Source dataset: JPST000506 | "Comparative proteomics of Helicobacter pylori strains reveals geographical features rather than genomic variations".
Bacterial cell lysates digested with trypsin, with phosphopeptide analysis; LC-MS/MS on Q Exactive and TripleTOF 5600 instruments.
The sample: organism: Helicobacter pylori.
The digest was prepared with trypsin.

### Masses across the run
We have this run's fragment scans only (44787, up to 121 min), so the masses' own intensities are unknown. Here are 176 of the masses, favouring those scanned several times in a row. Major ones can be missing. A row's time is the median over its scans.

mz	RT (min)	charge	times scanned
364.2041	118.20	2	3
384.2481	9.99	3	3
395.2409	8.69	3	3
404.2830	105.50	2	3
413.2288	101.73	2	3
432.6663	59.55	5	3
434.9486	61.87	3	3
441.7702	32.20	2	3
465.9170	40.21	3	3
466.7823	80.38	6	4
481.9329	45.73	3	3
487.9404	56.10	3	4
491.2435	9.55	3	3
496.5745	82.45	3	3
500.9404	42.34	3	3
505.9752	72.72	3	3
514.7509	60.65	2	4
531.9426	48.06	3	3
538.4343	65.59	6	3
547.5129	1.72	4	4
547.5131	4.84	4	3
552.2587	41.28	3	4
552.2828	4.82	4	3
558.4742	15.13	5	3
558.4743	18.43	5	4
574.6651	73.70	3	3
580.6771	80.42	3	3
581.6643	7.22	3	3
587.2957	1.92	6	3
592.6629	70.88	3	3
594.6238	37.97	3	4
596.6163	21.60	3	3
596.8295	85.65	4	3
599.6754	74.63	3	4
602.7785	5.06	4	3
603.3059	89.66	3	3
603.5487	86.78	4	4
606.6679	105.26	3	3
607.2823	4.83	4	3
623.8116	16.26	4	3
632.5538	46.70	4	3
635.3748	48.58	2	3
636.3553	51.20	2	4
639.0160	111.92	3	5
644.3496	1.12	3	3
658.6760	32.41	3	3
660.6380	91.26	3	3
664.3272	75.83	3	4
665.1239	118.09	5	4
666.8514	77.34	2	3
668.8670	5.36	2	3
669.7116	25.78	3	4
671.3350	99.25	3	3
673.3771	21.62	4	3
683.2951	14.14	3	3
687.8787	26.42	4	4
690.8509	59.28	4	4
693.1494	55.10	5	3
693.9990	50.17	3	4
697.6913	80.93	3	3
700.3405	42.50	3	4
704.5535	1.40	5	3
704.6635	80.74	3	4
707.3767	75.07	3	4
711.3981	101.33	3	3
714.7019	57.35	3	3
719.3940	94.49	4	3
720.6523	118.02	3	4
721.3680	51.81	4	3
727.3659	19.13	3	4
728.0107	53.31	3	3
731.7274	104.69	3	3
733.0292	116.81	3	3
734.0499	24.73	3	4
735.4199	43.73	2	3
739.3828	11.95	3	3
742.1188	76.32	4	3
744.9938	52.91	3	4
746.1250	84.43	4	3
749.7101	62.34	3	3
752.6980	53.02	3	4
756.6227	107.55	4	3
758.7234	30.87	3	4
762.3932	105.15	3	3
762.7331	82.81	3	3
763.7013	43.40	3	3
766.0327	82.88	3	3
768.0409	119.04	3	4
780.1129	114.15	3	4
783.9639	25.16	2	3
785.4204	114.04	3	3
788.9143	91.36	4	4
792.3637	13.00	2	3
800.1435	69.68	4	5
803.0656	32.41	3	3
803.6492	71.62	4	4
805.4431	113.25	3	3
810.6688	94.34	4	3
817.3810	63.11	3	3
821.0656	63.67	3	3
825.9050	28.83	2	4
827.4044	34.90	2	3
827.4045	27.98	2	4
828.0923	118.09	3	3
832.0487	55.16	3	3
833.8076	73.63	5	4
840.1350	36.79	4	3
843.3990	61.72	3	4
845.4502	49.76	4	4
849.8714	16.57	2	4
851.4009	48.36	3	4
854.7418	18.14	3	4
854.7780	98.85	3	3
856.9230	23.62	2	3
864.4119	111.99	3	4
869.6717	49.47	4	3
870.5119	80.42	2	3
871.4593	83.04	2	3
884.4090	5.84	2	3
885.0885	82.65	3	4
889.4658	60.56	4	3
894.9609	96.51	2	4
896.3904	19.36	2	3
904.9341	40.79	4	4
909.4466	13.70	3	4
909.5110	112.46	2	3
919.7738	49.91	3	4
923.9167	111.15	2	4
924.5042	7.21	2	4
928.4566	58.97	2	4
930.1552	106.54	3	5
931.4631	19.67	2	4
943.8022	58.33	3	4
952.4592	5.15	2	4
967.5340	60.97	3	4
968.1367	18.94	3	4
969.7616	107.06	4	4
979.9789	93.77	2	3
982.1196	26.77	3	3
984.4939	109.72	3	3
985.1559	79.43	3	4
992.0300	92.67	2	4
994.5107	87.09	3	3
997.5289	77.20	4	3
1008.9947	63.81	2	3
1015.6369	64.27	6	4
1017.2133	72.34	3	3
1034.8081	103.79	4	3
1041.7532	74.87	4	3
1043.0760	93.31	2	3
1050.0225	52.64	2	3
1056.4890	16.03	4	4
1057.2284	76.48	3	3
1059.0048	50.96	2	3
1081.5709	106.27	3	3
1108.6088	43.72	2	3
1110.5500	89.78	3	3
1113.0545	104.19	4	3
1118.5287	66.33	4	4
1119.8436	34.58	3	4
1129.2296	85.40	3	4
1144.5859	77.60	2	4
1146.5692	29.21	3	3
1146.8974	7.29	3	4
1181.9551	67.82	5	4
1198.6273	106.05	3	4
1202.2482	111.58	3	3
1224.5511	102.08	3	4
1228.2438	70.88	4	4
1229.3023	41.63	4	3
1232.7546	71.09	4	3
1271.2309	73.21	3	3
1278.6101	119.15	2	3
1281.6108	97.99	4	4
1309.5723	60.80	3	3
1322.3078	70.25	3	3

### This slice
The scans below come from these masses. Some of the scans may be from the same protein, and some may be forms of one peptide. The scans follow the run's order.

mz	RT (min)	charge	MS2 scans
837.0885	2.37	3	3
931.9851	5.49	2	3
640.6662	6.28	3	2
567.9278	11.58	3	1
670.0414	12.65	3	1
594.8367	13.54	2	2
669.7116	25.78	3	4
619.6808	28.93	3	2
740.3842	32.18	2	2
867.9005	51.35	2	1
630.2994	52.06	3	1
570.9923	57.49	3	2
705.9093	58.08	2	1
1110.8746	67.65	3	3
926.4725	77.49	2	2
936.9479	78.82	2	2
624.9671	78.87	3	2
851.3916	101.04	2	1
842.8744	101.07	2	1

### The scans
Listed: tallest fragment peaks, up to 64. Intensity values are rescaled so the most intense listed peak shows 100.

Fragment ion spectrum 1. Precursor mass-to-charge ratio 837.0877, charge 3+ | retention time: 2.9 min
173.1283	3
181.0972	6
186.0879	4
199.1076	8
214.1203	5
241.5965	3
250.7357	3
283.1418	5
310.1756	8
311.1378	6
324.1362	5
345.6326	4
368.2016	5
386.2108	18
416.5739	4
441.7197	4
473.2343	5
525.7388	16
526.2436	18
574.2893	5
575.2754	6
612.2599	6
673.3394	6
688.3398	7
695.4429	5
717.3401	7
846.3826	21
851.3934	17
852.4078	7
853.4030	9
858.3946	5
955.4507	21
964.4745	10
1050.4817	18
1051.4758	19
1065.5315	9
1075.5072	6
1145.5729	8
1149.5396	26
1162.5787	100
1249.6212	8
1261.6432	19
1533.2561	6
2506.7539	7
Possible sequences:
  HNQHTVEFGVVVPTIYNTYYK (prob. 0.99)
Protein: Adhesin (alpA, A0PAQ8)
Fragment ions:
173.1283	3	n/a
181.0972	6	int. PT-H2O
186.0879	4	n/a
199.1076	8	int. PT
214.1203	5	n/a
241.5965	3	n/a
250.7357	3	n/a
283.1418	5	n/a
310.1756	8	y2
311.1378	6	n/a
324.1362	5	n/a
345.6326	4	n/a
368.2016	5	n/a
386.2108	18	n/a
416.5739	4	n/a
441.7197	4	n/a
473.2343	5	y3
525.7388	16	b9²⁺
526.2436	18	b9²⁺ iso1
574.2893	5	y4
575.2754	6	b10²⁺
612.2599	6	n/a
673.3394	6	n/a
688.3398	7	n/a
695.4429	5	n/a
717.3401	7	b6
846.3826	21	b7
851.3934	17	y6
852.4078	7	n/a
853.4030	9	n/a
858.3946	5	n/a
955.4507	21	n/a
964.4745	10	y7
1050.4817	18	b9
1051.4758	19	b9 iso1
1065.5315	9	y8
1075.5072	6	n/a
1145.5729	8	n/a
1149.5396	26	b10
1162.5787	100	y9
1249.6212	8	n/a
1261.6432	19	y10
1533.2561	6	n/a
2506.7539	7	n/a

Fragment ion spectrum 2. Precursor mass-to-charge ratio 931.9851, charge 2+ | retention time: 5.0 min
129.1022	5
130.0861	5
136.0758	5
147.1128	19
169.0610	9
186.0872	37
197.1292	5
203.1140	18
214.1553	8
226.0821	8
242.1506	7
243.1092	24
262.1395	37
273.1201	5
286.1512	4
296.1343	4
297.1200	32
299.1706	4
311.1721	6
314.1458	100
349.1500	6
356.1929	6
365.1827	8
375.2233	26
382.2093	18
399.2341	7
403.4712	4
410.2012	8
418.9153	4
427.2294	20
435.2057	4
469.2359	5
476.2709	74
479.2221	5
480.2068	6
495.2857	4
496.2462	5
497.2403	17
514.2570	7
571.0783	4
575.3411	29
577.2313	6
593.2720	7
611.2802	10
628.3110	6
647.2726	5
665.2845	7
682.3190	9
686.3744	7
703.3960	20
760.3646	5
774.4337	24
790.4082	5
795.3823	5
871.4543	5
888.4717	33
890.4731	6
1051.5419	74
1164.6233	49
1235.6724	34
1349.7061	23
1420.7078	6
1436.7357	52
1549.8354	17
Possible sequences:
  ANQLSNALYNAQVTLDK (prob. 0.99)
Protein: Adhesin (alpA, A0PAQ8)
Fragment ions:
129.1022	5	y1-H2O
130.0861	5	y1-NH3
136.0758	5	imm Y
147.1128	19	y1
169.0610	9	b2-NH3
186.0872	37	b2
197.1292	5	n/a
203.1140	18	n/a
214.1553	8	int. QL-CO
226.0821	8	n/a
242.1506	7	int. QL
243.1092	24	int. NQ
262.1395	37	y2
273.1201	5	int. SNA
286.1512	4	a3
296.1343	4	b3-H2O
297.1200	32	b3-NH3
299.1706	4	int. NAL
311.1721	6	n/a
314.1458	100	b3
349.1500	6	int. YNA
356.1929	6	int. NQL
365.1827	8	n/a
375.2233	26	y3
382.2093	18	n/a
399.2341	7	a4
403.4712	4	n/a
410.2012	8	b4-NH3
418.9153	4	n/a
427.2294	20	b4
435.2057	4	n/a
469.2359	5	n/a
476.2709	74	y4
479.2221	5	n/a
480.2068	6	n/a
495.2857	4	n/a
496.2462	5	b5-H2O
497.2403	17	b5-NH3
514.2570	7	b5
571.0783	4	n/a
575.3411	29	y5
577.2313	6	n/a
593.2720	7	n/a
611.2802	10	b6-NH3
628.3110	6	n/a
647.2726	5	n/a
665.2845	7	n/a
682.3190	9	b7-NH3
686.3744	7	y6-NH3
703.3960	20	y6
760.3646	5	n/a
774.4337	24	y7
790.4082	5	n/a
795.3823	5	n/a
871.4543	5	y8-NH3
888.4717	33	y8
890.4731	6	n/a
1051.5419	74	y9
1164.6233	49	y10
1235.6724	34	y11
1349.7061	23	y12
1420.7078	6	n/a
1436.7357	52	y13
1549.8354	17	n/a

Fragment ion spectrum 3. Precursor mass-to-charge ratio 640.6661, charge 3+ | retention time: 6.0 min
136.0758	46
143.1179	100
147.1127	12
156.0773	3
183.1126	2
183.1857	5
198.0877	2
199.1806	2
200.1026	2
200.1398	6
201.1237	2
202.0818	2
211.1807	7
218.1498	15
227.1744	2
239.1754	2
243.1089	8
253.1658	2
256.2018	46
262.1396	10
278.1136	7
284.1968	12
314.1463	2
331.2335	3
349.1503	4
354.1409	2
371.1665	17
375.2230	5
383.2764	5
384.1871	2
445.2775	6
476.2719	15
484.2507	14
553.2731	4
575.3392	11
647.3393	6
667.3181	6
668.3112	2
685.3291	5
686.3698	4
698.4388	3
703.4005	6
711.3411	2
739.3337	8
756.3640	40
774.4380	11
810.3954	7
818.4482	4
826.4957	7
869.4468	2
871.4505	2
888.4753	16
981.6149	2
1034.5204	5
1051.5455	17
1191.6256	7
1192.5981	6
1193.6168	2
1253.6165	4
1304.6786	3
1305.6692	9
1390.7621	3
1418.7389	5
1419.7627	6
Relative to scan 2, this peptide measures about 57.02 Da heavier. Shared peaks include scan 2's y2, y3, y4, y5, y6, y7, y8 and y9. Moved by the same mass: that scan's b2 to 243.1089, b3 to 371.1665, b4 to 484.2507.
Possible sequences:
  (cam)-ANQLSNALYNAQVTLDK (prob. 0.75)
  anything else (prob. 0.25)
Protein: Adhesin (alpA, A0PAQ8), if the peptide is right
Fragment ions:
136.0758	46	imm Y
143.1179	100	n/a
147.1127	12	y1
156.0773	3	n/a
183.1126	2	int. LS-H2O
183.1857	5	n/a
198.0877	2	n/a
199.1806	2	n/a
200.1026	2	int. AQ
200.1398	6	n/a
201.1237	2	int. LS
202.0818	2	int. SN
211.1807	7	n/a
218.1498	15	n/a
227.1744	2	n/a
239.1754	2	n/a
243.1089	8	b2
253.1658	2	n/a
256.2018	46	n/a
262.1396	10	y2
278.1136	7	int. YN
284.1968	12	n/a
314.1463	2	int. NAQ
331.2335	3	n/a
349.1503	4	int. YNA
354.1409	2	b3-NH3
371.1665	17	b3
375.2230	5	y3
383.2764	5	n/a
384.1871	2	n/a
445.2775	6	n/a
476.2719	15	y4
484.2507	14	b4
553.2731	4	b5-H2O
575.3392	11	y5
647.3393	6	n/a
667.3181	6	b6-H2O
668.3112	2	n/a
685.3291	5	b6
686.3698	4	y6-NH3
698.4388	3	n/a
703.4005	6	y6
711.3411	2	n/a
739.3337	8	b7-NH3
756.3640	40	b7
774.4380	11	y7
810.3954	7	n/a
818.4482	4	n/a
826.4957	7	n/a
869.4468	2	b8
871.4505	2	y8-NH3
888.4753	16	y8
981.6149	2	n/a
1034.5204	5	y9-NH3
1051.5455	17	y9
1191.6256	7	n/a
1192.5981	6	n/a
1193.6168	2	n/a
1253.6165	4	n/a
1304.6786	3	n/a
1305.6692	9	n/a
1390.7621	3	n/a
1418.7389	5	y13-H2O
1419.7627	6	n/a

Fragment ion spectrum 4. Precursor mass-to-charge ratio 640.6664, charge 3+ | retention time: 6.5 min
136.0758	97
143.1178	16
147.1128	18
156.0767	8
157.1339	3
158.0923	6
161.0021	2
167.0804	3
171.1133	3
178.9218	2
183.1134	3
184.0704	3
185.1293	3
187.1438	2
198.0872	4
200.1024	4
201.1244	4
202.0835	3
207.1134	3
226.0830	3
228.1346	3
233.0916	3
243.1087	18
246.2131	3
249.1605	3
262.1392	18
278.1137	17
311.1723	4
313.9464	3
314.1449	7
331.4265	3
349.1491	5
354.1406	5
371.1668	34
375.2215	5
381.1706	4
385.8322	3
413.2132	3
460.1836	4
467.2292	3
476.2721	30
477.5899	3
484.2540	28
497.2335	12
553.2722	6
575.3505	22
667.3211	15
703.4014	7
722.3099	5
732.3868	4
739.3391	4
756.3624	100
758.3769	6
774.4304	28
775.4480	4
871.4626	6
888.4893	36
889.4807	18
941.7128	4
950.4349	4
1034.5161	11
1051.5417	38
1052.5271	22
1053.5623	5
Against scan 2, this peptide measures about 57.02 Da heavier. The peaks in common include scan 2's y1, y2, y3, y4, y6, y7, y8 and y9. Shifted by that mass: scan 2's b2 to 243.1087, b3 to 371.1668, b4 to 484.2540.
Possible sequences:
  (cam)-ANQLSNALYNAQVTLDK (prob. 0.70)
  anything else (prob. 0.30)
Protein: Adhesin (alpA, A0PAQ8), if the peptide is right
Fragment ions:
136.0758	97	imm Y
143.1178	16	n/a
147.1128	18	y1
156.0767	8	n/a
157.1339	3	int. AL-CO
158.0923	6	n/a
161.0021	2	n/a
167.0804	3	n/a
171.1133	3	n/a
178.9218	2	n/a
183.1134	3	int. LS-H2O
184.0704	3	int. SN-H2O
185.1293	3	int. AL
187.1438	2	n/a
198.0872	4	n/a
200.1024	4	int. AQ
201.1244	4	int. LS
202.0835	3	int. SN
207.1134	3	n/a
226.0830	3	b2-NH3
228.1346	3	int. QV
233.0916	3	n/a
243.1087	18	b2
246.2131	3	n/a
249.1605	3	n/a
262.1392	18	y2
278.1137	17	int. YN
311.1723	4	n/a
313.9464	3	n/a
314.1449	7	int. NAQ
331.4265	3	n/a
349.1491	5	int. YNA
354.1406	5	b3-NH3
371.1668	34	b3
375.2215	5	y3
381.1706	4	n/a
385.8322	3	n/a
413.2132	3	int. NAQV
460.1836	4	n/a
467.2292	3	b4-NH3
476.2721	30	y4
477.5899	3	n/a
484.2540	28	b4
497.2335	12	n/a
553.2722	6	b5-H2O
575.3505	22	n/a
667.3211	15	b6-H2O
703.4014	7	y6
722.3099	5	n/a
732.3868	4	n/a
739.3391	4	b7-NH3
756.3624	100	b7
758.3769	6	n/a
774.4304	28	y7
775.4480	4	n/a
871.4626	6	y8-NH3
888.4893	36	y8
889.4807	18	n/a
941.7128	4	n/a
950.4349	4	n/a
1034.5161	11	y9-NH3
1051.5417	38	y9
1052.5271	22	n/a
1053.5623	5	n/a

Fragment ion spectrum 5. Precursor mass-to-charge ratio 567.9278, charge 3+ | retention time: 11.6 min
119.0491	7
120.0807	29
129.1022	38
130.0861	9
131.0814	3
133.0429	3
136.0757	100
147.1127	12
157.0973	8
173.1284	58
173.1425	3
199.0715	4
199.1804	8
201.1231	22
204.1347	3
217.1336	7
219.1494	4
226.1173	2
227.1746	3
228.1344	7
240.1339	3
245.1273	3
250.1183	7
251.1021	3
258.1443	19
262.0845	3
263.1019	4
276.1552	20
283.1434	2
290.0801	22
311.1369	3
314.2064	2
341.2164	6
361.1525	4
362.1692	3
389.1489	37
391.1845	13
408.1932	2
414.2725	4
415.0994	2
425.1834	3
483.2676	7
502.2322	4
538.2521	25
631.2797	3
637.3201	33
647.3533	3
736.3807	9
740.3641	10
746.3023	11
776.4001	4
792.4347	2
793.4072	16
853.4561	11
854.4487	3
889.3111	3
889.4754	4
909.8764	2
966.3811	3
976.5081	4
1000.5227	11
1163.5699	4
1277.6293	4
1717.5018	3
Possible sequences:
  C(cam)EVLEDYGVVFDEK (prob. 0.99)
Protein: Adenosine deaminase (HP_0267, O25046)
Fragment ions:
119.0491	7	n/a
120.0807	29	imm F
129.1022	38	y1-H2O
130.0861	9	y1-NH3
131.0814	3	n/a
133.0429	3	a1
136.0757	100	imm Y
147.1127	12	y1
157.0973	8	int. GV
173.1284	58	n/a
173.1425	3	n/a
199.0715	4	n/a
199.1804	8	n/a
201.1231	22	n/a
204.1347	3	n/a
217.1336	7	n/a
219.1494	4	n/a
226.1173	2	n/a
227.1746	3	n/a
228.1344	7	n/a
240.1339	3	n/a
245.1273	3	n/a
250.1183	7	n/a
251.1021	3	n/a
258.1443	19	y2-H2O
262.0845	3	a2
263.1019	4	int. FD
276.1552	20	y2
283.1434	2	n/a
290.0801	22	b2
311.1369	3	n/a
314.2064	2	n/a
341.2164	6	n/a
361.1525	4	a3
362.1692	3	int. VFD
389.1489	37	b3
391.1845	13	y3
408.1932	2	n/a
414.2725	4	n/a
415.0994	2	n/a
425.1834	3	n/a
483.2676	7	n/a
502.2322	4	b4
538.2521	25	y4
631.2797	3	b5
637.3201	33	y5
647.3533	3	n/a
736.3807	9	y6
740.3641	10	n/a
746.3023	11	b6
776.4001	4	n/a
792.4347	2	n/a
793.4072	16	y7
853.4561	11	n/a
854.4487	3	n/a
889.3111	3	n/a
889.4754	4	n/a
909.8764	2	n/a
966.3811	3	b8
976.5081	4	n/a
1000.5227	11	n/a
1163.5699	4	n/a
1277.6293	4	n/a
1717.5018	3	n/a

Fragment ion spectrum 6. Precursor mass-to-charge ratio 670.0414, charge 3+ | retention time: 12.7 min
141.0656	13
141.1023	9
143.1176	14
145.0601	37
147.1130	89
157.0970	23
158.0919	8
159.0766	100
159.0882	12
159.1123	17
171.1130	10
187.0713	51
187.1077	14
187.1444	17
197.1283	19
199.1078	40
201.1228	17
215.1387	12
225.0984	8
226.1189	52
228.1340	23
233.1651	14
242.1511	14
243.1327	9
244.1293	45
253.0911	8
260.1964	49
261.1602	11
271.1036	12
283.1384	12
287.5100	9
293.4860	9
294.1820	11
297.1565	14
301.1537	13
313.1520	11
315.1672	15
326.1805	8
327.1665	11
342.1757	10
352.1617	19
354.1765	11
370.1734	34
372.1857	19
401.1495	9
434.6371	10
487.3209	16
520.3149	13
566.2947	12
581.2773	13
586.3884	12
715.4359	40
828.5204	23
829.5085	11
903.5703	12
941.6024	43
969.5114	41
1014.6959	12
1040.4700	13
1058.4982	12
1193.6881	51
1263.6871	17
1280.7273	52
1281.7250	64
Possible sequences:
  SGVGSVGAISNHLIEVDLLK (prob. 0.60)
  SGVGSVGAISNHLIEVNLLK as its M+1 isotope (prob. 0.30)
Protein: Adenosine deaminase (HP_0267, O25046) (or a close relative), if the peptide is right
Fragment ions, assuming the first:
141.0656	13	n/a
141.1023	9	n/a
143.1176	14	n/a
145.0601	37	b2
147.1130	89	y1
157.0970	23	n/a
158.0919	8	n/a
159.0766	100	n/a
159.0882	12	n/a
159.1123	17	n/a
171.1130	10	n/a
187.0713	51	n/a
187.1077	14	n/a
187.1444	17	y3²⁺
197.1283	19	n/a
199.1078	40	n/a
201.1228	17	n/a
215.1387	12	n/a
225.0984	8	n/a
226.1189	52	b3-H2O
228.1340	23	int. VGA
233.1651	14	n/a
242.1511	14	int. GAI
243.1327	9	n/a
244.1293	45	b3
253.0911	8	n/a
260.1964	49	y2
261.1602	11	n/a
271.1036	12	n/a
283.1384	12	b4-H2O
287.5100	9	n/a
293.4860	9	n/a
294.1820	11	n/a
297.1565	14	int. ISN-H2O
301.1537	13	b4
313.1520	11	n/a
315.1672	15	int. ISN
326.1805	8	n/a
327.1665	11	n/a
342.1757	10	n/a
352.1617	19	n/a
354.1765	11	n/a
370.1734	34	b5-H2O
372.1857	19	n/a
401.1495	9	n/a
434.6371	10	n/a
487.3209	16	n/a
520.3149	13	n/a
566.2947	12	n/a
581.2773	13	n/a
586.3884	12	n/a
715.4359	40	n/a
828.5204	23	n/a
829.5085	11	y7
903.5703	12	n/a
941.6024	43	n/a
969.5114	41	n/a
1014.6959	12	n/a
1040.4700	13	n/a
1058.4982	12	n/a
1193.6881	51	y10
1263.6871	17	y11-NH3
1280.7273	52	y11
1281.7250	64	y11 iso1

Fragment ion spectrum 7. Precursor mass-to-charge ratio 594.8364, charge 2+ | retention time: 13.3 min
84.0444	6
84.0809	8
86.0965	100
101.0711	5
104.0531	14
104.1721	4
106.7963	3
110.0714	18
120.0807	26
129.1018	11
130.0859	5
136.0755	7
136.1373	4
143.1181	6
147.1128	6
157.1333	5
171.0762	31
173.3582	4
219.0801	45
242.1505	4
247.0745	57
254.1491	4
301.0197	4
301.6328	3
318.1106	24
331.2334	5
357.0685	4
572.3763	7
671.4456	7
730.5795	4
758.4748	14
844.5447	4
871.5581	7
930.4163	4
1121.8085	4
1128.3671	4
Possible sequences:
  DMALSVIQLAK (prob. 0.99)
Protein: Adenosine deaminase (HP_0267, O25046)
Fragment ions:
84.0444	6	imm Q-NH3
84.0809	8	imm K-NH3
86.0965	100	imm L/I
101.0711	5	imm Q
104.0531	14	imm M
104.1721	4	n/a
106.7963	3	n/a
110.0714	18	n/a
120.0807	26	n/a
129.1018	11	y1-H2O
130.0859	5	y1-NH3
136.0755	7	n/a
136.1373	4	n/a
143.1181	6	n/a
147.1128	6	y1
157.1333	5	n/a
171.0762	31	n/a
173.3582	4	n/a
219.0801	45	a2
242.1505	4	int. IQ
247.0745	57	b2
254.1491	4	n/a
301.0197	4	n/a
301.6328	3	n/a
318.1106	24	b3
331.2334	5	y3
357.0685	4	n/a
572.3763	7	y5
671.4456	7	y6
730.5795	4	n/a
758.4748	14	y7
844.5447	4	n/a
871.5581	7	y8
930.4163	4	n/a
1121.8085	4	n/a
1128.3671	4	n/a

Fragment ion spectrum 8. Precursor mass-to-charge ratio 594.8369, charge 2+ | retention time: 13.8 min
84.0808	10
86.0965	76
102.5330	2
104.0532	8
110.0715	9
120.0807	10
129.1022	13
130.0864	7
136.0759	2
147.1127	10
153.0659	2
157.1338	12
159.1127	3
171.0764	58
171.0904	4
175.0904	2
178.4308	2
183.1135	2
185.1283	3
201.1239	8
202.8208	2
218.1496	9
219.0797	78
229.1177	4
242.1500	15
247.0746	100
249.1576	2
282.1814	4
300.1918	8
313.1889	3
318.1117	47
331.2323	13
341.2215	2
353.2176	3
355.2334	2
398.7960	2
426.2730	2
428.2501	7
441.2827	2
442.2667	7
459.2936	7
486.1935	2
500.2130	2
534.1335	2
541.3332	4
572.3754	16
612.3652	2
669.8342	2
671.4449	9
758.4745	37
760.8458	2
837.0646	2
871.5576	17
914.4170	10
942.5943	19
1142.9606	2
The same precursor as scan 7. Recurring here: scan 7's b2, b3, y1, y3, y5, y6, y7 and y8.
Possible sequences:
  DMALSVIQLAK (prob. 0.99)
Protein: Adenosine deaminase (HP_0267, O25046)
Fragment ions:
84.0808	10	imm K-NH3
86.0965	76	imm L/I
102.5330	2	n/a
104.0532	8	imm M
110.0715	9	n/a
120.0807	10	n/a
129.1022	13	y1-H2O
130.0864	7	y1-NH3
136.0759	2	n/a
147.1127	10	y1
153.0659	2	n/a
157.1338	12	int. AL-CO
159.1127	3	n/a
171.0764	58	n/a
171.0904	4	n/a
175.0904	2	n/a
178.4308	2	n/a
183.1135	2	n/a
185.1283	3	int. AL
201.1239	8	y2-NH3
202.8208	2	n/a
218.1496	9	y2
219.0797	78	a2
229.1177	4	n/a
242.1500	15	int. IQ
247.0746	100	b2
249.1576	2	n/a
282.1814	4	int. LSV-H2O
300.1918	8	int. LSV
313.1889	3	int. QLA
318.1117	47	b3
331.2323	13	y3
341.2215	2	n/a
353.2176	3	n/a
355.2334	2	int. IQL
398.7960	2	n/a
426.2730	2	int. IQLA
428.2501	7	int. SVIQ
441.2827	2	y4-H2O
442.2667	7	y4-NH3
459.2936	7	y4
486.1935	2	n/a
500.2130	2	b5-H2O
534.1335	2	n/a
541.3332	4	n/a
572.3754	16	y5
612.3652	2	n/a
669.8342	2	n/a
671.4449	9	y6
758.4745	37	y7
760.8458	2	n/a
837.0646	2	n/a
871.5576	17	y8
914.4170	10	n/a
942.5943	19	y9
1142.9606	2	n/a

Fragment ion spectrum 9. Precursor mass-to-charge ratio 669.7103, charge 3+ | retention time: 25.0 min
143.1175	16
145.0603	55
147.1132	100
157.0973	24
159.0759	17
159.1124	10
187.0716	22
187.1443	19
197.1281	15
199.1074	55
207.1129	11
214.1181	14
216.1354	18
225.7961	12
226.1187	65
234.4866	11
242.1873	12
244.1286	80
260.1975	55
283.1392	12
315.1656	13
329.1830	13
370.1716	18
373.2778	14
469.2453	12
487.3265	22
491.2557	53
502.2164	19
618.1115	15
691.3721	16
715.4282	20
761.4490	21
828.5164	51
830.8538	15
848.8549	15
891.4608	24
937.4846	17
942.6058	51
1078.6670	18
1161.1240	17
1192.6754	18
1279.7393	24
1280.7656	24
Possible sequences:
  SGVGSVGAISNHLIEVNLLK (prob. 0.99)
Protein: Adenosine deaminase (HP_0267, O25046)
Fragment ions:
143.1175	16	n/a
145.0603	55	b2
147.1132	100	y1
157.0973	24	int. GV
159.0759	17	n/a
159.1124	10	n/a
187.0716	22	n/a
187.1443	19	y3²⁺
197.1281	15	n/a
199.1074	55	n/a
207.1129	11	n/a
214.1181	14	int. VN
216.1354	18	a3
225.7961	12	n/a
226.1187	65	b3-H2O
234.4866	11	n/a
242.1873	12	y2-H2O
244.1286	80	b3
260.1975	55	y2
283.1392	12	b4-H2O
315.1656	13	int. ISN
329.1830	13	int. GAIS
370.1716	18	b5-H2O
373.2778	14	y3
469.2453	12	b6-H2O
487.3265	22	y4
491.2557	53	n/a
502.2164	19	n/a
618.1115	15	n/a
691.3721	16	n/a
715.4282	20	y6
761.4490	21	n/a
828.5164	51	y7
830.8538	15	n/a
848.8549	15	n/a
891.4608	24	n/a
937.4846	17	n/a
942.6058	51	n/a
1078.6670	18	y9
1161.1240	17	n/a
1192.6754	18	n/a
1279.7393	24	y11
1280.7656	24	n/a

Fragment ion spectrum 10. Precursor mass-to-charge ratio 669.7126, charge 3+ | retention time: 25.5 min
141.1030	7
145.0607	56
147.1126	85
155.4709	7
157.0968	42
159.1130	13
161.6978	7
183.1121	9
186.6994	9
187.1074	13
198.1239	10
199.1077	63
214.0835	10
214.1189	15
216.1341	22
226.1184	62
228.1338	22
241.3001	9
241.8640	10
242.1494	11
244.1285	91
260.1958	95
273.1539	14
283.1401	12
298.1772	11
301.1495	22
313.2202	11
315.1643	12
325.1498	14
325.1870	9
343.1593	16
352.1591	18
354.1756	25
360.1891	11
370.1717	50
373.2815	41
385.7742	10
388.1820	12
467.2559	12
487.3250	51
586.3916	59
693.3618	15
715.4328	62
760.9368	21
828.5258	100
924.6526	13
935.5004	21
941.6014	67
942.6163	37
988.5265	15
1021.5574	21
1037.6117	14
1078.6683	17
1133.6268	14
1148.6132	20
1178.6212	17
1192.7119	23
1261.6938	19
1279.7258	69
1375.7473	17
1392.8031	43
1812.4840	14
Same precursor as scan 9. Recurring here: scan 9's y1, y2, y3, y4, y6, y7, y9 and y11.
Possible sequences:
  SGVGSVGAISNHLIEVNLLK (prob. 0.99)
Protein: Adenosine deaminase (HP_0267, O25046)
Fragment ions:
141.1030	7	n/a
145.0607	56	b2
147.1126	85	y1
155.4709	7	n/a
157.0968	42	int. GV
159.1130	13	int. SV-CO
161.6978	7	n/a
183.1121	9	n/a
186.6994	9	n/a
187.1074	13	int. SV
198.1239	10	n/a
199.1077	63	n/a
214.0835	10	n/a
214.1189	15	int. VN
216.1341	22	a3
226.1184	62	b3-H2O
228.1338	22	int. NL
241.3001	9	n/a
241.8640	10	n/a
242.1494	11	int. GAI
244.1285	91	b3
260.1958	95	y2
273.1539	14	a4
283.1401	12	b4-H2O
298.1772	11	n/a
301.1495	22	b4
313.2202	11	n/a
315.1643	12	int. ISN
325.1498	14	int. EVN-H2O
325.1870	9	n/a
343.1593	16	int. EVN
352.1591	18	n/a
354.1756	25	n/a
360.1891	11	a5
370.1717	50	b5-H2O
373.2815	41	y3
385.7742	10	n/a
388.1820	12	b5
467.2559	12	n/a
487.3250	51	y4
586.3916	59	y5
693.3618	15	n/a
715.4328	62	y6
760.9368	21	y14²⁺
828.5258	100	y7
924.6526	13	n/a
935.5004	21	n/a
941.6014	67	y8
942.6163	37	n/a
988.5265	15	n/a
1021.5574	21	n/a
1037.6117	14	n/a
1078.6683	17	y9
1133.6268	14	n/a
1148.6132	20	n/a
1178.6212	17	n/a
1192.7119	23	y10
1261.6938	19	n/a
1279.7258	69	y11
1375.7473	17	n/a
1392.8031	43	y12
1812.4840	14	n/a

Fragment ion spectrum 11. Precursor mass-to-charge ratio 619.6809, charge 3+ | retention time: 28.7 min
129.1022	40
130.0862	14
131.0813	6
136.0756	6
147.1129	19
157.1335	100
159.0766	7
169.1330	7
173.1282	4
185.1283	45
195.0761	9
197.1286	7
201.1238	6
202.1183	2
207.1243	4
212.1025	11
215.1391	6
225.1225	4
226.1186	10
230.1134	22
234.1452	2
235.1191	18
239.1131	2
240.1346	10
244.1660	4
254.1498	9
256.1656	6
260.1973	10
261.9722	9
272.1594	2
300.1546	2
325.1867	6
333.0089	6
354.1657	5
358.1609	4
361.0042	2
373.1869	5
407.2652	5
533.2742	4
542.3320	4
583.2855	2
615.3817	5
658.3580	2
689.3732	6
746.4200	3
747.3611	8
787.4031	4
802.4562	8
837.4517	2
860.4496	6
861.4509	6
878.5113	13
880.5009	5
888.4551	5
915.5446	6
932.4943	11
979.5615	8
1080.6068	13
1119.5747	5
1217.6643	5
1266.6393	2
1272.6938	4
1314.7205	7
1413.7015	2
Possible sequences:
  ALASLSPHTTPINFFIK (prob. 0.99)
Protein: Biotin synthase (bioB, Q9ZJK8)
Fragment ions:
129.1022	40	y1-H2O
130.0862	14	y1-NH3
131.0813	6	int. AS-CO
136.0756	6	n/a
147.1129	19	y1
157.1335	100	a2
159.0766	7	int. AS
169.1330	7	n/a
173.1282	4	int. SL-CO
185.1283	45	b2
195.0761	9	n/a
197.1286	7	n/a
201.1238	6	int. SL
202.1183	2	n/a
207.1243	4	int. PH-CO
212.1025	11	n/a
215.1391	6	n/a
225.1225	4	n/a
226.1186	10	n/a
230.1134	22	n/a
234.1452	2	n/a
235.1191	18	int. PH
239.1131	2	int. HT
240.1346	10	n/a
244.1660	4	n/a
254.1498	9	int. LAS-H2O
256.1656	6	b3
260.1973	10	y2
261.9722	9	n/a
272.1594	2	int. LAS
300.1546	2	int. TTP
325.1867	6	b4-H2O
333.0089	6	n/a
354.1657	5	n/a
358.1609	4	n/a
361.0042	2	n/a
373.1869	5	n/a
407.2652	5	y3
533.2742	4	n/a
542.3320	4	n/a
583.2855	2	n/a
615.3817	5	n/a
658.3580	2	n/a
689.3732	6	n/a
746.4200	3	n/a
747.3611	8	n/a
787.4031	4	n/a
802.4562	8	n/a
837.4517	2	n/a
860.4496	6	n/a
861.4509	6	n/a
878.5113	13	y7
880.5009	5	n/a
888.4551	5	n/a
915.5446	6	n/a
932.4943	11	n/a
979.5615	8	y8
1080.6068	13	y9
1119.5747	5	n/a
1217.6643	5	y10
1266.6393	2	n/a
1272.6938	4	n/a
1314.7205	7	y11
1413.7015	2	n/a

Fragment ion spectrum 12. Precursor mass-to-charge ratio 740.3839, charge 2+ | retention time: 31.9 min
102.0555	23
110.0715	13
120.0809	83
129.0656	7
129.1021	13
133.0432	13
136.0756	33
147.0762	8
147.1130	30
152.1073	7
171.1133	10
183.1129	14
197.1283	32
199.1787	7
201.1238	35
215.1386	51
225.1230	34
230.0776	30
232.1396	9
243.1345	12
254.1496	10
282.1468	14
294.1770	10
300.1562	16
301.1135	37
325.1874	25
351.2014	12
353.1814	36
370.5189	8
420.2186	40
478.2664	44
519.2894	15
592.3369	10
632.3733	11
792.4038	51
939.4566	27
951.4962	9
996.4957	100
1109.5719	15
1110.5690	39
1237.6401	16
Possible sequences:
  ELGALGFC(cam)LVTSGR (prob. 0.99)
Protein: Biotin synthase (bioB, Q9ZJK8)
Fragment ions:
102.0555	23	a1
110.0715	13	n/a
120.0809	83	imm F
129.0656	7	int. GA
129.1021	13	n/a
133.0432	13	imm C(cam)
136.0756	33	n/a
147.0762	8	n/a
147.1130	30	n/a
152.1073	7	n/a
171.1133	10	int. LG
183.1129	14	int. VT-H2O
197.1283	32	n/a
199.1787	7	n/a
201.1238	35	int. VT
215.1386	51	a2
225.1230	34	b2-H2O
230.0776	30	n/a
232.1396	9	y2
243.1345	12	b2
254.1496	10	n/a
282.1468	14	b3-H2O
294.1770	10	n/a
300.1562	16	b3
301.1135	37	n/a
325.1874	25	n/a
351.2014	12	n/a
353.1814	36	b4-H2O
370.5189	8	n/a
420.2186	40	y4
478.2664	44	n/a
519.2894	15	y5
592.3369	10	n/a
632.3733	11	y6
792.4038	51	y7
939.4566	27	n/a
951.4962	9	n/a
996.4957	100	y9
1109.5719	15	y10
1110.5690	39	n/a
1237.6401	16	y12

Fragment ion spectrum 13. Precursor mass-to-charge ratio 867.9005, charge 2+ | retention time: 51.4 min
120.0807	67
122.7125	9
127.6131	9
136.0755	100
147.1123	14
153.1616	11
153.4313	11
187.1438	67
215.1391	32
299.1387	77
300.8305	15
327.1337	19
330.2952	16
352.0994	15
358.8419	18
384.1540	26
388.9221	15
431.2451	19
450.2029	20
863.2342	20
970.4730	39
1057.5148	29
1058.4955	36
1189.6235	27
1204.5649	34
Possible sequences:
  YYGFFSYNGASVGFR (prob. 0.90)
Protein: Adhesin (alpA, A0PAQ8)
Fragment ions:
120.0807	67	imm F
122.7125	9	n/a
127.6131	9	n/a
136.0755	100	imm Y
147.1123	14	n/a
153.1616	11	n/a
153.4313	11	n/a
187.1438	67	n/a
215.1391	32	n/a
299.1387	77	a2
300.8305	15	n/a
327.1337	19	b2
330.2952	16	n/a
352.0994	15	n/a
358.8419	18	n/a
384.1540	26	b3
388.9221	15	n/a
431.2451	19	n/a
450.2029	20	n/a
863.2342	20	n/a
970.4730	39	y9
1057.5148	29	y10
1058.4955	36	n/a
1189.6235	27	n/a
1204.5649	34	y11

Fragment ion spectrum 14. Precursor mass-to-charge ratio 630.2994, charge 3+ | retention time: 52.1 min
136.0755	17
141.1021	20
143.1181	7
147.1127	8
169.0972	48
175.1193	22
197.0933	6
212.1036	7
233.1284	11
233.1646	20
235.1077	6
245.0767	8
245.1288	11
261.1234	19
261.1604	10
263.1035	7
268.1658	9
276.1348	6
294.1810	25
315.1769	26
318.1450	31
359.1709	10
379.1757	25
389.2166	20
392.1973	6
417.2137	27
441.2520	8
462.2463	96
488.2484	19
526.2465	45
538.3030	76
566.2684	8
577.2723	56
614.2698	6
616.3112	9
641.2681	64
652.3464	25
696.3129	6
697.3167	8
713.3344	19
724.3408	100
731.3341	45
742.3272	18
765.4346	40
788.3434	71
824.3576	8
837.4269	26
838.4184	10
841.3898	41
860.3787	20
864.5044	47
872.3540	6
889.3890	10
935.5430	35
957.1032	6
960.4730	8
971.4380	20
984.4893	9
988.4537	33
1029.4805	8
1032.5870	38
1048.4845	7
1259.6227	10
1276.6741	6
Possible sequences:
  VNNTHFQFLFDFGM(ox)R (prob. 0.99)
Protein: Adhesin (alpA, A0PAQ8)
Fragment ions:
136.0755	17	n/a
141.1021	20	n/a
143.1181	7	n/a
147.1127	8	n/a
169.0972	48	n/a
175.1193	22	y1
197.0933	6	b2-NH3
212.1036	7	n/a
233.1284	11	n/a
233.1646	20	n/a
235.1077	6	n/a
245.0767	8	n/a
245.1288	11	n/a
261.1234	19	n/a
261.1604	10	n/a
263.1035	7	n/a
268.1658	9	n/a
276.1348	6	n/a
294.1810	25	n/a
315.1769	26	y3-CH4SO
318.1450	31	n/a
359.1709	10	n/a
379.1757	25	y3
389.2166	20	int. QFL
392.1973	6	n/a
417.2137	27	n/a
441.2520	8	n/a
462.2463	96	y4-CH4SO
488.2484	19	n/a
526.2465	45	y4
538.3030	76	n/a
566.2684	8	b5
577.2723	56	y5-CH4SO
614.2698	6	n/a
616.3112	9	n/a
641.2681	64	y5
652.3464	25	n/a
696.3129	6	b6-NH3
697.3167	8	n/a
713.3344	19	b6
724.3408	100	y6-CH4SO
731.3341	45	n/a
742.3272	18	n/a
765.4346	40	n/a
788.3434	71	y6
824.3576	8	b7-NH3
837.4269	26	y7-CH4SO
838.4184	10	n/a
841.3898	41	b7
860.3787	20	n/a
864.5044	47	n/a
872.3540	6	n/a
889.3890	10	n/a
935.5430	35	n/a
957.1032	6	n/a
960.4730	8	a8
971.4380	20	b8-NH3
984.4893	9	y8-CH4SO
988.4537	33	b8
1029.4805	8	n/a
1032.5870	38	n/a
1048.4845	7	y8
1259.6227	10	y10-CH4SO
1276.6741	6	n/a

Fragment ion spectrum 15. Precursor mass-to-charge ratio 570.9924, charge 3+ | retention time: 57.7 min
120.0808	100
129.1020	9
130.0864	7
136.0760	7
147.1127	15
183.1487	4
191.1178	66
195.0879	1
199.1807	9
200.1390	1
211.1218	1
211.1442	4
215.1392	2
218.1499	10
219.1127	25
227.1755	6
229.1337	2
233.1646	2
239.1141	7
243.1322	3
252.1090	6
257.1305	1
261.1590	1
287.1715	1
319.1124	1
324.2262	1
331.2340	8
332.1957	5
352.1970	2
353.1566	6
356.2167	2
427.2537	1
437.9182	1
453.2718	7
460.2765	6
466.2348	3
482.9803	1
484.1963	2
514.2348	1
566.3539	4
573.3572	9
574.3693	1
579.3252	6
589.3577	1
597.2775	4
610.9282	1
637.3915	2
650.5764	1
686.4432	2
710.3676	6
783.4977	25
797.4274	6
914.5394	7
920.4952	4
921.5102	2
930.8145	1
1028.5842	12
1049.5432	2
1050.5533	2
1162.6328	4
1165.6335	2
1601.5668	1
Possible sequences:
  AFLLTHNMPLLELAK (prob. 0.99)
Protein: Adenosine deaminase (HP_0267, O25046)
Fragment ions:
120.0808	100	imm F
129.1020	9	y1-H2O
130.0864	7	y1-NH3
136.0760	7	n/a
147.1127	15	y1
183.1487	4	int. PL-CO
191.1178	66	a2
195.0879	1	n/a
199.1807	9	int. LL-CO
200.1390	1	y2-H2O
211.1218	1	n/a
211.1442	4	int. PL
215.1392	2	int. LT
218.1499	10	y2
219.1127	25	b2
227.1755	6	int. LL
229.1337	2	n/a
233.1646	2	int. FL-CO
239.1141	7	int. TH
243.1322	3	int. LE
252.1090	6	int. HN
257.1305	1	n/a
261.1590	1	int. FL
287.1715	1	n/a
319.1124	1	n/a
324.2262	1	int. PLL
331.2340	8	y3
332.1957	5	b3
352.1970	2	int. LTH
353.1566	6	int. THN
356.2167	2	int. LLE
427.2537	1	int. LELA
437.9182	1	n/a
453.2718	7	int. PLLE
460.2765	6	y4
466.2348	3	n/a
482.9803	1	n/a
484.1963	2	int. THNM
514.2348	1	n/a
566.3539	4	int. PLLEL
573.3572	9	y5
574.3693	1	n/a
579.3252	6	n/a
589.3577	1	n/a
597.2775	4	n/a
610.9282	1	n/a
637.3915	2	int. PLLELA
650.5764	1	n/a
686.4432	2	y6
710.3676	6	n/a
783.4977	25	y7
797.4274	6	b7
914.5394	7	y8
920.4952	4	n/a
921.5102	2	n/a
930.8145	1	n/a
1028.5842	12	y9
1049.5432	2	n/a
1050.5533	2	n/a
1162.6328	4	n/a
1165.6335	2	y10
1601.5668	1	n/a

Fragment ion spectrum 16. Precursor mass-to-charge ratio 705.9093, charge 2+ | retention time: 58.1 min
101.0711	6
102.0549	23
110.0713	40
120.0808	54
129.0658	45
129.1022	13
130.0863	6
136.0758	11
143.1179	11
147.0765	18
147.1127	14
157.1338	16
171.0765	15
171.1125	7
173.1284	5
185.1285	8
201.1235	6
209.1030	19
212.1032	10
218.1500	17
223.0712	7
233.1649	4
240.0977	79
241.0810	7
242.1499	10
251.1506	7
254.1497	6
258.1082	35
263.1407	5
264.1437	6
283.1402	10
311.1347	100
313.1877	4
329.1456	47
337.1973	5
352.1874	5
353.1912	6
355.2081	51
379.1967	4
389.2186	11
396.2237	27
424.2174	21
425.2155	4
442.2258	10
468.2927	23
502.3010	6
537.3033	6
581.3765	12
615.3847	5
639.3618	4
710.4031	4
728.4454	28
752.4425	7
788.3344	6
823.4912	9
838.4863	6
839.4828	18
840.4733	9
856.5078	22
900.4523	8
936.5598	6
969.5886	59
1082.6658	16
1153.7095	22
Possible sequences:
  EQAILQFLLHAK (prob. 0.99)
Protein: Adenosine deaminase (HP_0267, O25046)
Fragment ions:
101.0711	6	imm Q
102.0549	23	a1
110.0713	40	imm H
120.0808	54	imm F
129.0658	45	n/a
129.1022	13	y1-H2O
130.0863	6	y1-NH3
136.0758	11	n/a
143.1179	11	n/a
147.0765	18	n/a
147.1127	14	y1
157.1338	16	int. AI-CO
171.0765	15	n/a
171.1125	7	n/a
173.1284	5	n/a
185.1285	8	int. AI
201.1235	6	y2-NH3
209.1030	19	int. HA
212.1032	10	n/a
218.1500	17	y2
223.0712	7	n/a
233.1649	4	n/a
240.0977	79	b2-H2O
241.0810	7	b2-NH3
242.1499	10	int. LQ
251.1506	7	int. LH
254.1497	6	n/a
258.1082	35	b2
263.1407	5	n/a
264.1437	6	n/a
283.1402	10	n/a
311.1347	100	b3-H2O
313.1877	4	int. QAI
329.1456	47	b3
337.1973	5	y3-H2O
352.1874	5	n/a
353.1912	6	n/a
355.2081	51	y3
379.1967	4	n/a
389.2186	11	int. LQF
396.2237	27	n/a
424.2174	21	b4-H2O
425.2155	4	n/a
442.2258	10	b4
468.2927	23	y4
502.3010	6	int. ILQF
537.3033	6	b5-H2O
581.3765	12	y5
615.3847	5	n/a
639.3618	4	n/a
710.4031	4	n/a
728.4454	28	y6
752.4425	7	n/a
788.3344	6	n/a
823.4912	9	n/a
838.4863	6	n/a
839.4828	18	y7-NH3
840.4733	9	n/a
856.5078	22	y7
900.4523	8	n/a
936.5598	6	n/a
969.5886	59	y8
1082.6658	16	y9
1153.7095	22	y10

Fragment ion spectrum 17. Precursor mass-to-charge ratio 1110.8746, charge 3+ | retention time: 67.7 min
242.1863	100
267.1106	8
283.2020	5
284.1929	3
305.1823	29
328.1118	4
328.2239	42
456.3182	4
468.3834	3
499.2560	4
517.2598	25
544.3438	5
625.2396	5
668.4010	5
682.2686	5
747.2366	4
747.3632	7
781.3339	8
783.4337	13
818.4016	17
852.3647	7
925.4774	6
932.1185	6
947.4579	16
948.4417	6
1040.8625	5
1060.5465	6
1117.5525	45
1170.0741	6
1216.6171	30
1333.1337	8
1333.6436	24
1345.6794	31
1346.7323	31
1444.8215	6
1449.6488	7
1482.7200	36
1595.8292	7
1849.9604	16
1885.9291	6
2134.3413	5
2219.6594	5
Possible sequences: no confident match

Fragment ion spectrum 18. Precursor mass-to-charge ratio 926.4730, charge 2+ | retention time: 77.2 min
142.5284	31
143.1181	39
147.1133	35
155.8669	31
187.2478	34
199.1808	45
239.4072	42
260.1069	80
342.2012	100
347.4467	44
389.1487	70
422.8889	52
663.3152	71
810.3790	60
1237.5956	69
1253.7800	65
Possible sequences:
  MQEIIGASLVFLC(cam)NEK (prob. 0.90)
Protein: Adenosine deaminase (HP_0267, O25046)
Fragment ions:
142.5284	31	n/a
143.1181	39	n/a
147.1133	35	y1
155.8669	31	n/a
187.2478	34	n/a
199.1808	45	n/a
239.4072	42	n/a
260.1069	80	b2
342.2012	100	n/a
347.4467	44	n/a
389.1487	70	b3
422.8889	52	n/a
663.3152	71	y5
810.3790	60	y6
1237.5956	69	n/a
1253.7800	65	n/a

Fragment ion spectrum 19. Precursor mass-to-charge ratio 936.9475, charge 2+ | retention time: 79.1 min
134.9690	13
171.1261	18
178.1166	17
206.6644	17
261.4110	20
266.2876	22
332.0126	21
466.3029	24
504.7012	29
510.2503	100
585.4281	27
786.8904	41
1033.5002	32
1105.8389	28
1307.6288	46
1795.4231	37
Possible sequences:
  VNNTHFQFLFDFGMR (prob. 0.60)
  anything else (prob. 0.40)
Protein: Adhesin (alpA, A0PAQ8), if the peptide is right
Fragment ions:
134.9690	13	n/a
171.1261	18	n/a
178.1166	17	n/a
206.6644	17	n/a
261.4110	20	n/a
266.2876	22	n/a
332.0126	21	n/a
466.3029	24	n/a
504.7012	29	n/a
510.2503	100	y4
585.4281	27	n/a
786.8904	41	n/a
1033.5002	32	n/a
1105.8389	28	n/a
1307.6288	46	y10
1795.4231	37	n/a

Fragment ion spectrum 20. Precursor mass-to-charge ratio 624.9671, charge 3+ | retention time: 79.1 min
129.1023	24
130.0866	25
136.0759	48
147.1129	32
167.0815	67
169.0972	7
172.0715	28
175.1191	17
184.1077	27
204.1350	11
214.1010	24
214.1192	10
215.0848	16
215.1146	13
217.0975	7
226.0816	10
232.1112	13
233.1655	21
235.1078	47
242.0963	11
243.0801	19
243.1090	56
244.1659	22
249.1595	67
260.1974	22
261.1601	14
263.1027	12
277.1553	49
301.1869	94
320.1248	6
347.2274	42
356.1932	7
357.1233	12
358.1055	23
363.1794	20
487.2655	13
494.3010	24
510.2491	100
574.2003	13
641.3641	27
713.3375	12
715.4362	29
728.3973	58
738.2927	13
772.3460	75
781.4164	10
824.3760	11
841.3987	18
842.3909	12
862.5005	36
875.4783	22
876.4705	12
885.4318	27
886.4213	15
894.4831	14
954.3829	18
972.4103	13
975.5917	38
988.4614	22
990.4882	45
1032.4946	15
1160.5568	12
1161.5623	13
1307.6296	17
Compared with scan 14, this peptide measures about 16.00 Da lighter. Shared peaks include that scan's b6, b7, b8 and y1. Moved by the same mass: scan 14's y3 to 363.1794, y4 to 510.2491, y6 to 772.3460, y8 to 1032.4946.
Possible sequences:
  VNNTHFQFLFDFGMR (prob. 0.99)
Protein: Adhesin (alpA, A0PAQ8)
Fragment ions:
129.1023	24	n/a
130.0866	25	n/a
136.0759	48	n/a
147.1129	32	n/a
167.0815	67	n/a
169.0972	7	n/a
172.0715	28	n/a
175.1191	17	y1
184.1077	27	n/a
204.1350	11	n/a
214.1010	24	n/a
214.1192	10	b2
215.0848	16	n/a
215.1146	13	n/a
217.0975	7	n/a
226.0816	10	n/a
232.1112	13	n/a
233.1655	21	n/a
235.1078	47	n/a
242.0963	11	n/a
243.0801	19	n/a
243.1090	56	n/a
244.1659	22	n/a
249.1595	67	n/a
260.1974	22	n/a
261.1601	14	n/a
263.1027	12	n/a
277.1553	49	n/a
301.1869	94	n/a
320.1248	6	int. DFG
347.2274	42	n/a
356.1932	7	n/a
357.1233	12	n/a
358.1055	23	n/a
363.1794	20	y3
487.2655	13	n/a
494.3010	24	n/a
510.2491	100	y4
574.2003	13	n/a
641.3641	27	n/a
713.3375	12	b6
715.4362	29	n/a
728.3973	58	n/a
738.2927	13	n/a
772.3460	75	y6
781.4164	10	n/a
824.3760	11	b7-NH3
841.3987	18	b7
842.3909	12	n/a
862.5005	36	n/a
875.4783	22	n/a
876.4705	12	n/a
885.4318	27	y7
886.4213	15	n/a
894.4831	14	n/a
954.3829	18	n/a
972.4103	13	n/a
975.5917	38	n/a
988.4614	22	b8
990.4882	45	n/a
1032.4946	15	y8
1160.5568	12	y9
1161.5623	13	y9 iso1
1307.6296	17	y10

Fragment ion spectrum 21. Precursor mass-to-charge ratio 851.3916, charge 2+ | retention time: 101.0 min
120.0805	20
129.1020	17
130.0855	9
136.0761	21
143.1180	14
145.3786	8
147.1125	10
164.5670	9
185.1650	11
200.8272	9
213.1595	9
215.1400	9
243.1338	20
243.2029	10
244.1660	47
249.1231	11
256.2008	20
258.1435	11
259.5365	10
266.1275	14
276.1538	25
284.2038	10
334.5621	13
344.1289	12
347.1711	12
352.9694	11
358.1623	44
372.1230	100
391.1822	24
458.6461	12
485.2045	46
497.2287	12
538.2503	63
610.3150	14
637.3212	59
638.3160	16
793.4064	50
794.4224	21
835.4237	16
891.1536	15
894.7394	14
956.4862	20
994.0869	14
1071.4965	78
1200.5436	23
Same neutral mass as scan 5, in a different charge state, but 89 min later. Shared peaks include scan 5's y1, y2, y3, y4, y5 and y7.
Possible sequences:
  C(cam)EVLEDYGVVFDEK (prob. 0.99)
Protein: Adenosine deaminase (HP_0267, O25046)
Fragment ions:
120.0805	20	imm F
129.1020	17	y1-H2O
130.0855	9	y1-NH3
136.0761	21	imm Y
143.1180	14	n/a
145.3786	8	n/a
147.1125	10	y1
164.5670	9	n/a
185.1650	11	int. VL-CO
200.8272	9	n/a
213.1595	9	int. VL
215.1400	9	int. LE-CO
243.1338	20	int. LE
243.2029	10	n/a
244.1660	47	n/a
249.1231	11	n/a
256.2008	20	n/a
258.1435	11	y2-H2O
259.5365	10	n/a
266.1275	14	n/a
276.1538	25	y2
284.2038	10	n/a
334.5621	13	n/a
344.1289	12	n/a
347.1711	12	n/a
352.9694	11	n/a
358.1623	44	int. LED
372.1230	100	n/a
391.1822	24	y3
458.6461	12	n/a
485.2045	46	n/a
497.2287	12	n/a
538.2503	63	y4
610.3150	14	n/a
637.3212	59	y5
638.3160	16	n/a
793.4064	50	y7
794.4224	21	n/a
835.4237	16	n/a
891.1536	15	n/a
894.7394	14	n/a
956.4862	20	n/a
994.0869	14	n/a
1071.4965	78	y9
1200.5436	23	y10

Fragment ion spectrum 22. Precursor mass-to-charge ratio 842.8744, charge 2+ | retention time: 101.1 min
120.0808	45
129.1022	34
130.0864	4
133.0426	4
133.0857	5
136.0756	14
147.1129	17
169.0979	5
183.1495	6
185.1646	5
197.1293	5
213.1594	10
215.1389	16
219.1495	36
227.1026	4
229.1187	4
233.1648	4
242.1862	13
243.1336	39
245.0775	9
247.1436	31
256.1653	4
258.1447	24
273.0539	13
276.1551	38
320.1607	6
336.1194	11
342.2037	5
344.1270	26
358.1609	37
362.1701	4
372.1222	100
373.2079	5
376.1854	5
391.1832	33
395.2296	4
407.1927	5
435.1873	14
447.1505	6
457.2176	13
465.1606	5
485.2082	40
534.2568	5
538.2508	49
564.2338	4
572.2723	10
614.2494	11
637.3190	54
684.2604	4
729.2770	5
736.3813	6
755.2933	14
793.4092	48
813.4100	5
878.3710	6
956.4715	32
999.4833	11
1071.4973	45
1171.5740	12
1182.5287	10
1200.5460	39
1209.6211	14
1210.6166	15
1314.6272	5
Against scan 5, the neutral mass is about 17.03 Da lighter. Recurring here: scan 5's y1, y2, y3, y4, y5, y6 and y7. Moved by the same mass: scan 5's b2 to 273.0539, b3 to 372.1222, b4 to 485.2082, b5 to 614.2494, b6 to 729.2770.
Possible sequences:
  C(pyrocam)EVLEDYGVVFDEK (prob. 0.75)
  anything else (prob. 0.25)
Protein: Adenosine deaminase (HP_0267, O25046), if the peptide is right
Fragment ions:
120.0808	45	imm F
129.1022	34	y1-H2O
130.0864	4	y1-NH3
133.0426	4	n/a
133.0857	5	n/a
136.0756	14	imm Y
147.1129	17	y1
169.0979	5	n/a
183.1495	6	n/a
185.1646	5	int. VL-CO
197.1293	5	n/a
213.1594	10	int. VL
215.1389	16	int. LE-CO
219.1495	36	int. VF-CO
227.1026	4	n/a
229.1187	4	int. EV
233.1648	4	n/a
242.1862	13	n/a
243.1336	39	int. LE
245.0775	9	int. ED
247.1436	31	int. VF
256.1653	4	int. GVV
258.1447	24	y2-H2O
273.0539	13	b2
276.1551	38	y2
320.1607	6	int. YGV
336.1194	11	int. DYG
342.2037	5	int. EVL
344.1270	26	a3
358.1609	37	int. LED
362.1701	4	int. VFD
372.1222	100	b3
373.2079	5	n/a
376.1854	5	n/a
391.1832	33	y3
395.2296	4	n/a
407.1927	5	n/a
435.1873	14	int. DYGV
447.1505	6	n/a
457.2176	13	n/a
465.1606	5	int. EDYG
485.2082	40	b4
534.2568	5	n/a
538.2508	49	y4
564.2338	4	n/a
572.2723	10	n/a
614.2494	11	b5
637.3190	54	y5
684.2604	4	n/a
729.2770	5	b6
736.3813	6	y6
755.2933	14	n/a
793.4092	48	y7
813.4100	5	n/a
878.3710	6	n/a
956.4715	32	y8
999.4833	11	n/a
1071.4973	45	y9
1171.5740	12	n/a
1182.5287	10	y10-H2O
1200.5460	39	y10
1209.6211	14	n/a
1210.6166	15	n/a
1314.6272	5	n/a

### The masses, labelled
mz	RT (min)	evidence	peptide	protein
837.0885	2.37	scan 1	HNQHTVEFGVVVPTIYNTYYK	alpA
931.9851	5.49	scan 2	ANQLSNALYNAQVTLDK	alpA
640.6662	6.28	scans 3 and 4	(cam)-ANQLSNALYNAQVTLDK (uncertain)	alpA, if the peptide is right
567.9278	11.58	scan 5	C(cam)EVLEDYGVVFDEK	HP_0267
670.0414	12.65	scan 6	SGVGSVGAISNHLIEVDLLK (uncertain)	HP_0267 (or a close relative), if the peptide is right
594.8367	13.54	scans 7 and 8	DMALSVIQLAK	HP_0267
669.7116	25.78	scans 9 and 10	SGVGSVGAISNHLIEVNLLK	HP_0267
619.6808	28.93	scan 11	ALASLSPHTTPINFFIK	bioB
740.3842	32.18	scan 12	ELGALGFC(cam)LVTSGR	bioB
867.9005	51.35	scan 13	YYGFFSYNGASVGFR	alpA
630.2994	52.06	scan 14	VNNTHFQFLFDFGM(ox)R	alpA
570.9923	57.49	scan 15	AFLLTHNMPLLELAK	HP_0267
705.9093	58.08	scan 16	EQAILQFLLHAK	HP_0267
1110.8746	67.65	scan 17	not assigned	-
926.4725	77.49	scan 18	MQEIIGASLVFLC(cam)NEK	HP_0267
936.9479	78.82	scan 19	VNNTHFQFLFDFGMR (uncertain)	alpA, if the peptide is right
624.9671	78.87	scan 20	VNNTHFQFLFDFGMR	alpA
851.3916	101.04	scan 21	C(cam)EVLEDYGVVFDEK	HP_0267
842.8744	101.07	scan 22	C(pyrocam)EVLEDYGVVFDEK (uncertain)	HP_0267, if the peptide is right

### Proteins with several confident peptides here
- Scans 1, 2, 13, 14 and 20: 4 peptides of Adhesin (alpA, A0PAQ8). These scans cover residues 305-321, 372-386, 448-462 and 475-495 of its 517 residues. Scans 3, 4 and 19 may belong here too.
- Scans 5, 7, 8, 9, 10, 15, 16, 18 and 21: 6 peptides of Adenosine deaminase (HP_0267, O25046). These scans cover residues 1-30, 114-133, 188-198, 330-344 and 385-396 of its 409 residues. Scans 6 and 22 may belong here too.
- Scans 11 and 12: 2 peptides of Biotin synthase (bioB, Q9ZJK8). These scans cover residues 54-67 and 174-190 of its 282 residues.